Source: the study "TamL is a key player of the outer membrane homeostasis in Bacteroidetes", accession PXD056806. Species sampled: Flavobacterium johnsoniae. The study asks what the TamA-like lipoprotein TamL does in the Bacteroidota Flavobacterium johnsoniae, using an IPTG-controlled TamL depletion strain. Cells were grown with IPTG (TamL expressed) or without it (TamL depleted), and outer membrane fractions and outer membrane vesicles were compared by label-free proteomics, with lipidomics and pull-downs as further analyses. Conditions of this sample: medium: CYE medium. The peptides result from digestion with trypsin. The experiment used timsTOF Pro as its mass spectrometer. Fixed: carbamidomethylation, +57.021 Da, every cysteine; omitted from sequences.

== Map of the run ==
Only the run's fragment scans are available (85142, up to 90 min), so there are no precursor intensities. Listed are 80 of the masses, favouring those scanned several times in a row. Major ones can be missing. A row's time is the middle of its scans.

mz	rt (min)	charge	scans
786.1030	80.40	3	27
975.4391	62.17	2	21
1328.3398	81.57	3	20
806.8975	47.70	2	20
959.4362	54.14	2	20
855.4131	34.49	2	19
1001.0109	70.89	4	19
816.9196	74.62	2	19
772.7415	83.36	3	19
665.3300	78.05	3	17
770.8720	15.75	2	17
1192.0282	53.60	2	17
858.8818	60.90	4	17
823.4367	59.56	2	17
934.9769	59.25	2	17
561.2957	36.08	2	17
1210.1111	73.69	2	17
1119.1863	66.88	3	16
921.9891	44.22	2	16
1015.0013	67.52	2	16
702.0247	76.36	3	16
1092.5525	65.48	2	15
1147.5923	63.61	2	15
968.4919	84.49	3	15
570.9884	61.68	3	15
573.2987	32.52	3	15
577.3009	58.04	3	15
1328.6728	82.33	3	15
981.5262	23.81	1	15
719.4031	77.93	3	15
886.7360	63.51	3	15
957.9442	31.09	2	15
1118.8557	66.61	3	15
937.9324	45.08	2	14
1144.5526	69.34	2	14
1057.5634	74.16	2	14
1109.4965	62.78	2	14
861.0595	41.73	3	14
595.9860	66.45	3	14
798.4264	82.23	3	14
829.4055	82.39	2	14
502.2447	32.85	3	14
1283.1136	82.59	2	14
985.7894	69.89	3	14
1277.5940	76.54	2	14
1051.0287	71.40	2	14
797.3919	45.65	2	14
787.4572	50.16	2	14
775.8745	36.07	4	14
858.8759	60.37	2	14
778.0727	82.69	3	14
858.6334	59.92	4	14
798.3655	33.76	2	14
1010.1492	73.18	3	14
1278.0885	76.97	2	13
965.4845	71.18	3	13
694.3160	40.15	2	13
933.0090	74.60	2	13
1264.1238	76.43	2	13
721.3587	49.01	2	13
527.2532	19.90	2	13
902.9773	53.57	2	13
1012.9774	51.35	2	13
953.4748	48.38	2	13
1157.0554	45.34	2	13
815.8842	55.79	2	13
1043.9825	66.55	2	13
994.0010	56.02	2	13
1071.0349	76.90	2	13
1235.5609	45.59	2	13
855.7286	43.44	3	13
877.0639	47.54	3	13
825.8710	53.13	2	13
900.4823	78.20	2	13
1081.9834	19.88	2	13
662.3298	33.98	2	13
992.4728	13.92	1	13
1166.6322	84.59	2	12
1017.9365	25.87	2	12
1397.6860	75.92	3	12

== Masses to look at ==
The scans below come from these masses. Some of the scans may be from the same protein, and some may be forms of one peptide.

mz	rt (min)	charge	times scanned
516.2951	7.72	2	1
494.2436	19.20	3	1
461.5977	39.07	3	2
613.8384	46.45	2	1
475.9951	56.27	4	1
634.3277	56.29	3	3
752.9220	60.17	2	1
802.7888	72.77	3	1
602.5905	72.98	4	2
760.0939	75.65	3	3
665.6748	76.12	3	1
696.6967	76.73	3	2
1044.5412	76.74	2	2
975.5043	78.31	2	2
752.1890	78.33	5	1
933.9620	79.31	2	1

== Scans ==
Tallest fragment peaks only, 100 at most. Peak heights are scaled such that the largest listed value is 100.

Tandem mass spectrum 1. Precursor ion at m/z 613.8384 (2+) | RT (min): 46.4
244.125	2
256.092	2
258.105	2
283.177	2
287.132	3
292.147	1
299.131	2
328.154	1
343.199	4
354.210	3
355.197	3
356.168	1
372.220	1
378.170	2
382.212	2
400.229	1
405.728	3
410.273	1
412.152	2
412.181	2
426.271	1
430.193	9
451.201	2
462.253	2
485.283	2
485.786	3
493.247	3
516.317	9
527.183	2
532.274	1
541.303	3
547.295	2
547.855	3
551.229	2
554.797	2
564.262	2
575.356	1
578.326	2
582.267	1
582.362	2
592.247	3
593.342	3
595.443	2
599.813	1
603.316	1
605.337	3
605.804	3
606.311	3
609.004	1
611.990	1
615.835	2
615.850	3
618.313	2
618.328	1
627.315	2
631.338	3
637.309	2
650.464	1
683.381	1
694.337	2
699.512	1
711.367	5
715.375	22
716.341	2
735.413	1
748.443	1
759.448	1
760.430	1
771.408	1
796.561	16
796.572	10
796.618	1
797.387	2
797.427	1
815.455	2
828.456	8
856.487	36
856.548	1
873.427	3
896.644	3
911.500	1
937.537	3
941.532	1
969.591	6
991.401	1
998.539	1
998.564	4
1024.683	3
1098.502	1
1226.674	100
Candidates:
#1 AGEIPKDLLDR | 0.99
Peak annotations:
258.105 → b3
485.283 → y8++
516.317 → y4
541.303 → y9-NH3++
578.326 → y10++
605.337 → prec-NH3++
631.338 → y5
694.337 → b7-NH3
711.367 → b7
759.448 → y6
856.487 → y7
937.537 → b9
969.591 → y8
1226.674 → prec
Apparently also in the isolation window: NSEVPVLVIKK (2+, m/z 613.38): b4 430.193, y6 699.512, y7 796.561, y9 1024.683

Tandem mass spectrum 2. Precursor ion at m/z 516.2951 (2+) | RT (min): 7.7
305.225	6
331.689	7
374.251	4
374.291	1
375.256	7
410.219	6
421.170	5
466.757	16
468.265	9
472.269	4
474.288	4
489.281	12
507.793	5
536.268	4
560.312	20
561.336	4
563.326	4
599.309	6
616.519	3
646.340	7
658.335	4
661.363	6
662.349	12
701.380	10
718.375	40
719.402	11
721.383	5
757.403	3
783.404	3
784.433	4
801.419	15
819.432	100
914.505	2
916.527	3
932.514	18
Candidates:
#1 VITGTADAKR | 0.99
Peak annotations:
374.251 → y3
410.219 → y8++
466.757 → y9++
472.269 → b5
489.281 → y4
560.312 → y5
658.335 → b7
661.363 → y6
718.375 → y7
801.419 → y8-H2O
819.432 → y8
914.505 → y9-H2O
932.514 → y9

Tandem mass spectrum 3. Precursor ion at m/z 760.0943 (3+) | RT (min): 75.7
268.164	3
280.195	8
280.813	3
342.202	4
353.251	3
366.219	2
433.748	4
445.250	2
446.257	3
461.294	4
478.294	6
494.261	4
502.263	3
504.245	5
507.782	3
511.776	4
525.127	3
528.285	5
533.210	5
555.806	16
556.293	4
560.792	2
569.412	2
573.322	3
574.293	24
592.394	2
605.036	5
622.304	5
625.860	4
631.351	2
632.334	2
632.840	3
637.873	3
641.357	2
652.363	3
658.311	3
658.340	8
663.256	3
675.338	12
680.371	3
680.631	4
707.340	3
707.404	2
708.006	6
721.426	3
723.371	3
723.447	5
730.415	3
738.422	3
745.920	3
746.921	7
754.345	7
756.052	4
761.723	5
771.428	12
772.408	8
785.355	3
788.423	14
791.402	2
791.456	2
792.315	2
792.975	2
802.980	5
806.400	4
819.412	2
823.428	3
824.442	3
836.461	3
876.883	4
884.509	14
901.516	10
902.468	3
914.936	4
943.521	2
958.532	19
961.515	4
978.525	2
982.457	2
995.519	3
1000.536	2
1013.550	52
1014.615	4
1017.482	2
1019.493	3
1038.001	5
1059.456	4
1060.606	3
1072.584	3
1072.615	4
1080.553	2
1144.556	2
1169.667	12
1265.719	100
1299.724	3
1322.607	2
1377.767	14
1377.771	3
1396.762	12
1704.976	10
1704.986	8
Candidates:
#1 KITEADLIEPPIGIITENGVR | 0.50
#2 KITEADLIEPPIGLITENGVR | 0.50
Peak annotations, taking the likeliest candidate:
268.164 → int PIG
342.202 → int DLI
433.748 → b8-H2O++
445.250 → y4
555.806 → b10++
574.293 → y5
652.363 → b12-NH3++
658.311 → y6-NH3
658.340 → b6
675.338 → y6
680.371 → b13-H2O++
745.920 → b14++
771.428 → b7
788.423 → y7
884.509 → b8
901.516 → y8
958.532 → y9
1013.550 → b9
1265.719 → y12
1377.767 → b13
1704.976 → b16

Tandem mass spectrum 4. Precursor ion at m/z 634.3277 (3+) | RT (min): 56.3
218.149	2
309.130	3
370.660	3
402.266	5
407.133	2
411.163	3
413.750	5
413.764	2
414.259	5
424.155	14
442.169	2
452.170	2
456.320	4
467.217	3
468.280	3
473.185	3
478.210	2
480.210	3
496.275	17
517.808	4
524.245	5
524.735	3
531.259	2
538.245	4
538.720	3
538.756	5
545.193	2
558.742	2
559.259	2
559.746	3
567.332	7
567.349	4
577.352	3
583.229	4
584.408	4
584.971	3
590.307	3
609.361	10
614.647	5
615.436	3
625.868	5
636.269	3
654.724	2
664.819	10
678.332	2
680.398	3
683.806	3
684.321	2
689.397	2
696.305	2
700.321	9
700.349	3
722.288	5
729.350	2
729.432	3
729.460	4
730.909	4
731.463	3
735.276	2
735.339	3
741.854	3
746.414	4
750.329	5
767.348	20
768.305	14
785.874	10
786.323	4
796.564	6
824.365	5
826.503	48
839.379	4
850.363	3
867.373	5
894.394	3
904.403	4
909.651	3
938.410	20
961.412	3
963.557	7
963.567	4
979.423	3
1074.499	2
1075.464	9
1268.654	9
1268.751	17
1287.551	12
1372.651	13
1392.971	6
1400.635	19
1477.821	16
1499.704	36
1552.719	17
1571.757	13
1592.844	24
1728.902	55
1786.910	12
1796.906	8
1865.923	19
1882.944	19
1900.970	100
Candidates:
#1 NGHDGTWVAHPDLVAIAK | 0.99
Peak annotations:
218.149 → y2
309.130 → b3
402.266 → y4
407.133 → b4-NH3
411.163 → int HDGT
413.750 → y8++
424.155 → b4
496.275 → int PDLVA
517.808 → y10++
538.245 → b10++
567.332 → y11++
609.361 → int PDLVAI
729.460 → y7
730.909 → y14-NH3++
741.854 → b14-NH3++
768.305 → b7
785.874 → b15++
826.503 → y8
839.379 → a8
850.363 → b8-NH3
867.373 → b8
938.410 → b9
963.567 → y9
1075.464 → b10
1287.551 → b12
1400.635 → b13
1477.821 → y14
1499.704 → b14
1552.719 → b15-H2O
1592.844 → y15
1786.910 → y17
1900.970 → prec

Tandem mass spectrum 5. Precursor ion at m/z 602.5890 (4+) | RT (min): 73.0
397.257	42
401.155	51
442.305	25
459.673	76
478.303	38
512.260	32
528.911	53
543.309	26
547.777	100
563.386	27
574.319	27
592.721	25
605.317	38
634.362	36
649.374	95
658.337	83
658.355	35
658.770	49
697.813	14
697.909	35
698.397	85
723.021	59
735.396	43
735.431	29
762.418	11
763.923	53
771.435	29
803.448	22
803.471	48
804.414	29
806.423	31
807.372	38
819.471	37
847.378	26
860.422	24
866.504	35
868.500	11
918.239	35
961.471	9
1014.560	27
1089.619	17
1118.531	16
Candidates:
#1 KITEADLIEPPIGIITEN[Deamidated]GVRK | 0.55
#2 KITEADLIEPPIGLITEN[Deamidated]GVRK | 0.30
Peak annotations, taking the likeliest candidate:
543.309 → b5
574.319 → y5
649.374 → y12++
658.337 → b6
697.909 → y13++
762.418 → y14++
804.414 → y7
866.504 → b8-H2O

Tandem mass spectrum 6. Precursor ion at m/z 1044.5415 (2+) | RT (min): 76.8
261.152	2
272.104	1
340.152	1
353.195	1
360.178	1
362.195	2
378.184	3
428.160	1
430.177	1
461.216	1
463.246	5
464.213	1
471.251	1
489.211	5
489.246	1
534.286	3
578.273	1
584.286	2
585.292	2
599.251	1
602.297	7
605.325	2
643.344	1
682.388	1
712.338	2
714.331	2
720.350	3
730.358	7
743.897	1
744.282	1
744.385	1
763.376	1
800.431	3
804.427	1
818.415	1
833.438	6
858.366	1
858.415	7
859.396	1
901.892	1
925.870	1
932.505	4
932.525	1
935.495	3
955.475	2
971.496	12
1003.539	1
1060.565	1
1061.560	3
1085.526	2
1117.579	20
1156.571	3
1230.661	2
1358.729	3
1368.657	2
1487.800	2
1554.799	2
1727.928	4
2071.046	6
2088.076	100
Candidates:
#1 MSAAQLQQIGGAVLDAATTNK | 0.99
Peak annotations:
261.152 → y2
272.104 → b3-H2O
461.216 → a5
463.246 → y4
489.211 → b5
534.286 → y5
584.286 → b6-H2O
602.297 → b6
605.325 → y6
712.338 → b7-H2O
720.350 → y7
730.358 → b7
743.897 → y15++
800.431 → y16++
833.438 → y8
858.415 → b8
932.505 → y9
935.495 → y19++
971.496 → b9
1003.539 → y10
1060.565 → y11
1085.526 → b11
1117.579 → y12
1156.571 → b12
1230.661 → y13
1358.729 → y14
1554.799 → b16
1727.928 → y17
2088.076 → prec

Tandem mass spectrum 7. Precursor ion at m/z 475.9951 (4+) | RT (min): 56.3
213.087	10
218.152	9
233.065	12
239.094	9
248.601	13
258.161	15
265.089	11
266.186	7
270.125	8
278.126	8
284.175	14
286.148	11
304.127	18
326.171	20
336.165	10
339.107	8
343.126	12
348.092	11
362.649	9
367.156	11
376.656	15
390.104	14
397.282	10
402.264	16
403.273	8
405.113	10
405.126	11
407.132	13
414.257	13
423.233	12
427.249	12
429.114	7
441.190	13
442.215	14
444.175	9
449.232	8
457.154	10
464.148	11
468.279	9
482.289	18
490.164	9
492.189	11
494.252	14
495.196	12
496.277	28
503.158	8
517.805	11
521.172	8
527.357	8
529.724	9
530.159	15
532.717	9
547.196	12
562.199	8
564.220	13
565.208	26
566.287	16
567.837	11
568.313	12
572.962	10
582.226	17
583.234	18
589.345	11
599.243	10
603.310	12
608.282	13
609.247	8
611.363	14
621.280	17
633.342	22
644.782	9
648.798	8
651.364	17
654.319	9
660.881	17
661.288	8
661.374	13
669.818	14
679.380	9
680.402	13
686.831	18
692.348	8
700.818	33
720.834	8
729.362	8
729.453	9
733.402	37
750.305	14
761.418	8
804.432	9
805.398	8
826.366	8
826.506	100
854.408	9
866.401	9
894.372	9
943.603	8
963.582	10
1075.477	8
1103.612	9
Same neutral mass as scan 4, in a different charge state and at about the same time. Recurring here: scan 4's b10, y2, y4, y7, y8 and y10++.
Candidates:
#1 NGHDGTWVAHPDLVAIAK | 0.90
Peak annotations:
218.152 → y2
326.171 → int PDL
397.282 → int LVAI
402.264 → y4
407.132 → b4-NH3
464.148 → b5-NH3
482.289 → y9++
494.252 → int WVAH
496.277 → int PDLVA
517.805 → y10++
529.724 → b10-NH3++
564.220 → b6-H2O
565.208 → b6-NH3
582.226 → b6
651.364 → y12-H2O++
700.818 → b13++
729.453 → y7
750.305 → b7-H2O
826.506 → y8
1075.477 → b10

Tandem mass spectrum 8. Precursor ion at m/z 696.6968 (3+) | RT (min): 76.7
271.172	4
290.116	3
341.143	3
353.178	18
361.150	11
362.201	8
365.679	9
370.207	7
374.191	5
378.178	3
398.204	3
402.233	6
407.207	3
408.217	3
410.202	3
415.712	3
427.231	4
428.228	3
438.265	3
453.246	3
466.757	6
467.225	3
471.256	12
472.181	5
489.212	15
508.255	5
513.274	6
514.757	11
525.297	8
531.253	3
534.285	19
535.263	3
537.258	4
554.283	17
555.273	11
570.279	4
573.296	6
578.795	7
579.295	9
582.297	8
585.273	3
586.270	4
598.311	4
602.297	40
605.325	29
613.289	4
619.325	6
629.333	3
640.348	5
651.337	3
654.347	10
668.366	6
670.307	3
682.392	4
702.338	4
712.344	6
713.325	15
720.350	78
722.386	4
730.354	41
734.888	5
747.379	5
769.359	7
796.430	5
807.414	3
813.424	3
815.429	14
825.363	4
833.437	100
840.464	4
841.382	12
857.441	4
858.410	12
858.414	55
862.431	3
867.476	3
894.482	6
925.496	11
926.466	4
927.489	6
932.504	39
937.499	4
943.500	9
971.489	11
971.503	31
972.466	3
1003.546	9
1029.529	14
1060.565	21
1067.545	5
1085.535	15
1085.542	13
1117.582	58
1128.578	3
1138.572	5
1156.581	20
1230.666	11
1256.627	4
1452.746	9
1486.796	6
The same neutral mass as scan 6, in a different charge state and at about the same time. The peaks in common include that scan's y6, y7, y8, y9, y10, y11, y12 and y13.
Candidates:
#1 MSAAQLQQIGGAVLDAATTNK | 0.99
Peak annotations:
290.116 → b3
361.150 → b4
362.201 → y3
370.207 → int QLQ
408.217 → y8-H2O++
427.231 → int QQIG
466.757 → y9++
472.181 → b5-NH3
489.212 → b5
534.285 → y5
585.273 → b6-NH3
602.297 → b6
605.325 → y6
702.338 → y7-H2O
712.344 → b7-H2O
713.325 → b7-NH3
720.350 → y7
730.354 → b7
734.888 → y15-H2O++
815.429 → y8-H2O
833.437 → y8
841.382 → b8-NH3
858.414 → b8
932.504 → y9
943.500 → a9
971.503 → b9
1003.546 → y10
1060.565 → y11
1067.545 → b11-H2O
1085.542 → b11
1117.582 → y12
1128.578 → a12
1138.572 → b12-H2O
1156.581 → b12
1230.666 → y13
1486.796 → y15

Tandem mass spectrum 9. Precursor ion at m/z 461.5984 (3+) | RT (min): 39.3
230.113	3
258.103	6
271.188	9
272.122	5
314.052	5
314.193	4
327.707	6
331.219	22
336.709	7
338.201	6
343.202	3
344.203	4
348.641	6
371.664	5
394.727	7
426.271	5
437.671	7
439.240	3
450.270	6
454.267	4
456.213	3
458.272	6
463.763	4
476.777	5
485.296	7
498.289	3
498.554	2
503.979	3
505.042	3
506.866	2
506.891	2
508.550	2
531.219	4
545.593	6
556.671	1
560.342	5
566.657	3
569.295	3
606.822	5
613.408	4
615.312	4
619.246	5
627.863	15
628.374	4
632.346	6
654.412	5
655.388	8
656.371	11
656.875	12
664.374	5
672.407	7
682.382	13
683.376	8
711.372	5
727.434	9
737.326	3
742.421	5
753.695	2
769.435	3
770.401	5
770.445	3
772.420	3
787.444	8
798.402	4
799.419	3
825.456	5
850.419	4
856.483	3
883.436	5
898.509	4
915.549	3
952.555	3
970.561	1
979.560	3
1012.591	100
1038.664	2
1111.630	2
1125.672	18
Against scan 1, the neutral mass is about 156.11 Da heavier. Recurring here: that scan's b7. Moved by the same mass, divided by the ion's charge: scan 1's y5 to 787.444 (y6 here), y6 to 915.549 (y7 here), y7 to 1012.591 (y8 here), y10++ to 656.371 (y11++ here).
Candidates:
#1 AGEIPKDLLDRR | 0.99
Peak annotations:
230.113 → a3
314.193 → y2-NH3
327.707 → y5-H2O++
331.219 → y2
336.709 → y5++
454.267 → int IPKD
458.272 → y7++
498.289 → y8-NH3++
627.863 → y10++
654.412 → y5-H2O
655.388 → y5-NH3
656.371 → y11++
656.875 → y11++ isotope
672.407 → y5
683.376 → a7
711.372 → b7
769.435 → y6-H2O
787.444 → y6
898.509 → y7-NH3
915.549 → y7
1012.591 → y8
1125.672 → y9

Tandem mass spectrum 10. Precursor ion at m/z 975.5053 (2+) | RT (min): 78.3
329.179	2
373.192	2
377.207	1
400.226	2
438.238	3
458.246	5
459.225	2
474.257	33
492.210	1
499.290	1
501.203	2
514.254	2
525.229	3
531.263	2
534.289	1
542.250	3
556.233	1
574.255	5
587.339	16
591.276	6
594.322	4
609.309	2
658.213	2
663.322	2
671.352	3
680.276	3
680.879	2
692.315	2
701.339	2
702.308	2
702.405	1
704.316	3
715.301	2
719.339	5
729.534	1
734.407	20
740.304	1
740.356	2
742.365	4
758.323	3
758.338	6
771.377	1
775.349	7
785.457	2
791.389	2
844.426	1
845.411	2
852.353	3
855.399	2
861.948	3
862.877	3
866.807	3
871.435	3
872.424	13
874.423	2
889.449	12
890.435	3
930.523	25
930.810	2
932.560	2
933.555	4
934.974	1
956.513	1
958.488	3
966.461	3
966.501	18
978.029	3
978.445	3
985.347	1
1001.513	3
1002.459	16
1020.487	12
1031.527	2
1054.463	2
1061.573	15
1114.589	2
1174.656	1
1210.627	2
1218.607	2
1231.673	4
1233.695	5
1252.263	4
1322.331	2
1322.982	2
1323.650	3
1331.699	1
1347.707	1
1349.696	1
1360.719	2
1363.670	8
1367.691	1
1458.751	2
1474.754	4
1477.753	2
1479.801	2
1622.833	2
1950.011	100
Candidates:
#1 QVTFDQGIMPVFIPETK | 0.99
Peak annotations:
329.179 → b3
377.207 → y3
458.246 → b4-H2O
459.225 → b4-NH3
474.257 → y4
492.210 → int TFDQ
574.255 → b5-NH3
587.339 → y5
591.276 → b5
701.339 → b6-H2O
702.308 → b6-NH3
719.339 → b6
734.407 → y6
758.338 → b7-H2O
861.948 → y15++
871.435 → b8-H2O
872.424 → b8-NH3
889.449 → b8
930.523 → y8
966.501 → prec-H2O++
1002.459 → b9-H2O
1020.487 → b9
1061.573 → y9
1174.656 → y10
1231.673 → y11
1363.670 → b12
1458.751 → b13-H2O
1474.754 → y13
1950.011 → prec

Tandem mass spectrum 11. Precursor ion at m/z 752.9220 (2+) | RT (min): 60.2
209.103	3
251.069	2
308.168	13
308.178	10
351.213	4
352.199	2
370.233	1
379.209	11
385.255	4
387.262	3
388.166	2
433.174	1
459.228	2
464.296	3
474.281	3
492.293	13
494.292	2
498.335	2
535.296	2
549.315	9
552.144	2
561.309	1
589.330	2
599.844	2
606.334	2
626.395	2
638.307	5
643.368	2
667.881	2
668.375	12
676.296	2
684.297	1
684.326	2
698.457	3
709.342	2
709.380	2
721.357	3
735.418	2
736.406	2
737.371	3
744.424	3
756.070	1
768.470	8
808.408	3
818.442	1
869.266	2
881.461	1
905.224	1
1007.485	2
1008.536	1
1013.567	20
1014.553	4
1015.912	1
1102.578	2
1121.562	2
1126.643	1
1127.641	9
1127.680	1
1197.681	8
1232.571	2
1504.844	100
Candidates:
#1 GIHAIGGMAAQIPIR | 0.99
Peak annotations:
308.168 → b3
351.213 → a4
379.209 → b4
385.255 → y3
464.296 → a5
474.281 → b5-H2O
492.293 → b5
498.335 → y4
549.315 → b6
606.334 → b7
626.395 → y5
667.881 → y13++
709.380 → a8
737.371 → b8
744.424 → prec-NH3++
768.470 → y7
808.408 → b9
1013.567 → y10
1102.578 → b12-H2O
1126.643 → y11
1197.681 → y12
1504.844 → prec

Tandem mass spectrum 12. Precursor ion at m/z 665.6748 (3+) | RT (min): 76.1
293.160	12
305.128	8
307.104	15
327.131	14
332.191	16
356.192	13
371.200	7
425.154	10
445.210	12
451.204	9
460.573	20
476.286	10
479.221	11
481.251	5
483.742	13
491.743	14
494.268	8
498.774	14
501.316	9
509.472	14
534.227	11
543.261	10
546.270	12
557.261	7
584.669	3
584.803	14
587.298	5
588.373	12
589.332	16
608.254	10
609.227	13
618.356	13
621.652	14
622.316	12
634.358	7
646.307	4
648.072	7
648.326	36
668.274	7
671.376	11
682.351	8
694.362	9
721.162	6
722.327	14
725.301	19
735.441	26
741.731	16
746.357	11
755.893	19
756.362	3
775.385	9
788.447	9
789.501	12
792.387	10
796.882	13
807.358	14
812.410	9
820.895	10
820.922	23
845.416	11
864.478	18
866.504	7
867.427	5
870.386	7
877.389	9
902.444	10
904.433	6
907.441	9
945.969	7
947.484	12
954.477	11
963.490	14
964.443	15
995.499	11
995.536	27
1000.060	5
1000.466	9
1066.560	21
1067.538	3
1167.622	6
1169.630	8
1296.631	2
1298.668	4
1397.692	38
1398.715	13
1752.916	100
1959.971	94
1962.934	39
Candidates:
#1 NQLEITETAMEFLAEKK | 0.99
Peak annotations:
356.192 → b3
588.373 → y5
682.351 → b6-NH3
735.441 → y6
755.893 → y13++
864.478 → y7
995.536 → y8
1066.560 → y9
1167.622 → y10
1296.631 → y11
1397.692 → y12
1752.916 → y15

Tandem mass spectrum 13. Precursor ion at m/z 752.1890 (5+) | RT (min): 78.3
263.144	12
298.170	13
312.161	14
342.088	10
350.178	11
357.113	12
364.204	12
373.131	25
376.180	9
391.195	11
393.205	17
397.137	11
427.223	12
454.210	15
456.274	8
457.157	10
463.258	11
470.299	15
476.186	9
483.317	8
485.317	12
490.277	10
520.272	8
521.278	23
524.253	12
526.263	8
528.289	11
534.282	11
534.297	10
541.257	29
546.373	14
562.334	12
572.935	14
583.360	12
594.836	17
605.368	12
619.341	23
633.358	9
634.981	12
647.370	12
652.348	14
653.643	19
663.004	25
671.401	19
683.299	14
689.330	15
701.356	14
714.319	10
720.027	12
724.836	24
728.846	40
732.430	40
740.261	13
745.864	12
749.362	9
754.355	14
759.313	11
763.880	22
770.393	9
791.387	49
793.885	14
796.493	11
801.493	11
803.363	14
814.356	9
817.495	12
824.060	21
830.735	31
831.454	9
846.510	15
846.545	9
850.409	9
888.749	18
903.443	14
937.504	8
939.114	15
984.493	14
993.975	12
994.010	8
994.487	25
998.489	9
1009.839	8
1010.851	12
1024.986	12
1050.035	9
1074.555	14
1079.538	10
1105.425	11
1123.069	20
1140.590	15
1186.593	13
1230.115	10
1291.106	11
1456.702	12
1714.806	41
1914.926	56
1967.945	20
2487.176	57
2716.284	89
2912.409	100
Candidates:
#1 IVVYSGILPVTQDESGLATVMGHEVSHALANHGAQR | 0.90
Peak annotations:
562.334 → b5
619.341 → b6
732.430 → b7
763.880 → y14++
791.387 → y23+++
937.504 → y9
939.114 → y27+++
984.493 → y19-H2O++
1050.035 → y20++
1074.555 → y10
1186.593 → y23++
1456.702 → y28++
1714.806 → y16
1914.926 → y18
1967.945 → y19-H2O
2487.176 → y24
2716.284 → y26
2912.409 → y28

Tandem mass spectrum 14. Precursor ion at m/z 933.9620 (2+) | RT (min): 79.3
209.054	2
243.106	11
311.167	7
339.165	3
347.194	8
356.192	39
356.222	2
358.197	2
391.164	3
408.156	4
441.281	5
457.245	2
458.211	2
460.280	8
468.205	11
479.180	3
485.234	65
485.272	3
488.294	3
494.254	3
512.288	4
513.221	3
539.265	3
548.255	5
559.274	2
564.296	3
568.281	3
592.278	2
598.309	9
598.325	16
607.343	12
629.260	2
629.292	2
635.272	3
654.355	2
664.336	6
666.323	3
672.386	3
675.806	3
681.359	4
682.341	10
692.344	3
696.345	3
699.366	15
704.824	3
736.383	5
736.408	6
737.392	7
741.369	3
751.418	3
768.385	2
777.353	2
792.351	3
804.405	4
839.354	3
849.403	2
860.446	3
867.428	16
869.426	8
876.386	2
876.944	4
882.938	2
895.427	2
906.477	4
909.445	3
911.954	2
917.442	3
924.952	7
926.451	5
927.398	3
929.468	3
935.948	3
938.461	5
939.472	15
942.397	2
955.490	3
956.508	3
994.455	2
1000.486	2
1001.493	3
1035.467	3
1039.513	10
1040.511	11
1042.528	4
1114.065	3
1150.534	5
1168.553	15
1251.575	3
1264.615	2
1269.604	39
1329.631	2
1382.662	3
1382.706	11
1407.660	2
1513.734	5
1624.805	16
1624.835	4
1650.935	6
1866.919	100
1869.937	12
Relative to scan 12, this peptide measures about 128.09 Da lighter. Shared peaks include scan 12's b3. Moved by the same mass: scan 12's y5 to 460.280 (y4 here), y6 to 607.343 (y5 here), y7 to 736.383 (y6 here), y8 to 867.428 (y7 here), y9 to 938.461 (y8 here).
Candidates:
#1 NQLEITETAMEFLAEK | 0.99
Peak annotations:
243.106 → b2
339.165 → b3-NH3
347.194 → y3
356.192 → b3
408.156 → int MEF
460.280 → y4
468.205 → b4-NH3
485.234 → b4
598.325 → b5
607.343 → y5
681.359 → b6-H2O
682.341 → b6-NH3
699.366 → b6
736.383 → y6
804.405 → y14-NH3++
849.403 → y7-H2O
867.428 → y7
876.944 → y15++
924.952 → prec-H2O++
929.468 → b8
938.461 → y8
1000.486 → b9
1001.493 → b9 isotope
1039.513 → y9
1040.511 → y9 isotope
1150.534 → y10-H2O
1168.553 → y10
1251.575 → y11-H2O
1269.604 → y11
1382.706 → y12
1407.660 → b12
1624.805 → y14
1866.919 → prec

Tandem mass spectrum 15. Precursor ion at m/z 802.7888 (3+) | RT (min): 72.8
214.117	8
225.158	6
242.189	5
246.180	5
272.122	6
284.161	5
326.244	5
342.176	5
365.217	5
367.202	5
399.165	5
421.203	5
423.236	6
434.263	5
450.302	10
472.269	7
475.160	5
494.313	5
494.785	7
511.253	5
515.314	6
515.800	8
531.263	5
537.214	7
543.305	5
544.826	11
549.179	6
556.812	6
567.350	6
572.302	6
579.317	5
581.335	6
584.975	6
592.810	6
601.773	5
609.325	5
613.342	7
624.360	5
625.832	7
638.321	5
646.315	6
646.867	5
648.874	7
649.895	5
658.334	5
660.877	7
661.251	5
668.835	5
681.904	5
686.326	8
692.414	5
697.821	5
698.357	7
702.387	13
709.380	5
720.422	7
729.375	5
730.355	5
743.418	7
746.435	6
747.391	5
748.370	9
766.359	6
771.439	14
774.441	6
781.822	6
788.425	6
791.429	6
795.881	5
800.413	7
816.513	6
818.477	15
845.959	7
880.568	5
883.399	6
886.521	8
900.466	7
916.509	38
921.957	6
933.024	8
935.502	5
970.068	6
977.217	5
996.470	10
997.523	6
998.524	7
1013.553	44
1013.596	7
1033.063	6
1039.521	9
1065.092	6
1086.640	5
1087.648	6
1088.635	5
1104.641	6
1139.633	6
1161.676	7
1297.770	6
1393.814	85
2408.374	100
Candidates:
#1 KITEADLIEPPIGIITENGVRK | 0.50
#2 KITEADLIEPPIGLITENGVRK | 0.50
Peak annotations, taking the likeliest candidate:
225.158 → b2-NH3
242.189 → b2
365.217 → int PPIG
472.269 → b4
515.314 → y9++
543.305 → b5
648.874 → y12++
658.334 → b6
660.877 → b12++
702.387 → y6
771.439 → b7
818.477 → y15++
916.509 → y8
1013.553 → b9
1086.640 → y10
1087.648 → y10 isotope
1139.633 → y21++
1393.814 → y13

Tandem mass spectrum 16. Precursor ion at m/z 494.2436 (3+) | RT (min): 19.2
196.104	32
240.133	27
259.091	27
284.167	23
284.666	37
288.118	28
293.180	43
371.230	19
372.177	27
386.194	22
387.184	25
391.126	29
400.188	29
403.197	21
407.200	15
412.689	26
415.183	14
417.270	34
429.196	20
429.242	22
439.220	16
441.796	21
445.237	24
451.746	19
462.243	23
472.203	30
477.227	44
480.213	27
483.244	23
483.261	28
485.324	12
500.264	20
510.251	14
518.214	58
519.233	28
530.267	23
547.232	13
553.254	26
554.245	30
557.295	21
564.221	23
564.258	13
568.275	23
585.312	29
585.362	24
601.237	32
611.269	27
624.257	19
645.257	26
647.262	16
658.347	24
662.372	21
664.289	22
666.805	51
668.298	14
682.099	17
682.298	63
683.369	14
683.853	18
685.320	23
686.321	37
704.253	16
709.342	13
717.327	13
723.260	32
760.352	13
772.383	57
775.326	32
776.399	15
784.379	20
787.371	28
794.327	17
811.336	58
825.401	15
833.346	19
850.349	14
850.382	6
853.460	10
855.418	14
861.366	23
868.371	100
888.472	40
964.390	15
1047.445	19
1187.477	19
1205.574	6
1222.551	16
Candidates:
#1 IKEELGEENYEK | 0.50
#2 IKEEIGEENYEK | 0.50
Peak annotations, taking the likeliest candidate:
371.230 → b3
439.220 → y3
483.244 → b4-NH3
500.264 → b4
547.232 → y9-NH3++
553.254 → y4
611.269 → y10-H2O++
664.289 → y5-H2O
682.298 → y5
794.327 → y6-NH3
811.336 → y6
850.349 → y7-H2O
868.371 → y7
1205.574 → b10

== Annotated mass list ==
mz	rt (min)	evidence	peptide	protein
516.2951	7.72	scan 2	VITGTADAKR	Hypothetical lipoprotein, peptidase family M48, Ste24p (A5FGA1)
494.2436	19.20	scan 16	IKEELGEENYEK (I or L uncertain)	Malate synthase (A5FJ45)
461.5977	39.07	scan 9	AGEIPKDLLDRR	Malate synthase (A5FJ45)
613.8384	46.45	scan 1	AGEIPKDLLDR	Malate synthase (A5FJ45)
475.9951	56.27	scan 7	NGHDGTWVAHPDLVAIAK	Malate synthase (A5FJ45)
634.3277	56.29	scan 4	NGHDGTWVAHPDLVAIAK	Malate synthase (A5FJ45)
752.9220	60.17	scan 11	GIHAIGGMAAQIPIR	Malate synthase (A5FJ45)
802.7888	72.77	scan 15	KITEADLIEPPIGIITENGVRK (I or L uncertain)	Malate synthase (A5FJ45)
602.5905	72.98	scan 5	KITEADLIEPPIGIITEN[Deamidated]GVRK (I or L uncertain)	Malate synthase (A5FJ45)
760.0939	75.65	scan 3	KITEADLIEPPIGIITENGVR (I or L uncertain)	Malate synthase (A5FJ45)
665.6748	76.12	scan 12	NQLEITETAMEFLAEKK	Malate synthase (A5FJ45)
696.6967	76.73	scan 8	MSAAQLQQIGGAVLDAATTNK	Hypothetical lipoprotein, peptidase family M48, Ste24p (A5FGA1)
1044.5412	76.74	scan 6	MSAAQLQQIGGAVLDAATTNK	Hypothetical lipoprotein, peptidase family M48, Ste24p (A5FGA1)
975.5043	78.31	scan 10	QVTFDQGIMPVFIPETK	Malate synthase (A5FJ45)
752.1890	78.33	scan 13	IVVYSGILPVTQDESGLATVMGHEVSHALANHGAQR	Hypothetical lipoprotein, peptidase family M48, Ste24p (A5FGA1)
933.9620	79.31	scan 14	NQLEITETAMEFLAEK	Malate synthase (A5FJ45)

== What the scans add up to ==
- Scans 1, 3, 4, 5, 7, 9, 10, 11, 12, 14, 15 and 16: 10 peptides of Malate synthase (Fjoh_1738, A5FJ45). These scans cover residues 10-26, 63-79, 88-99, 332-346, 369-386, 407-428 and 498-509 of its 540 residues.
- Scans 2, 6, 8 and 13: 3 peptides of Hypothetical lipoprotein, peptidase family M48, Ste24p (Fjoh_2747, A5FGA1). These scans cover residues 53-62 and 112-168 of its 269 residues.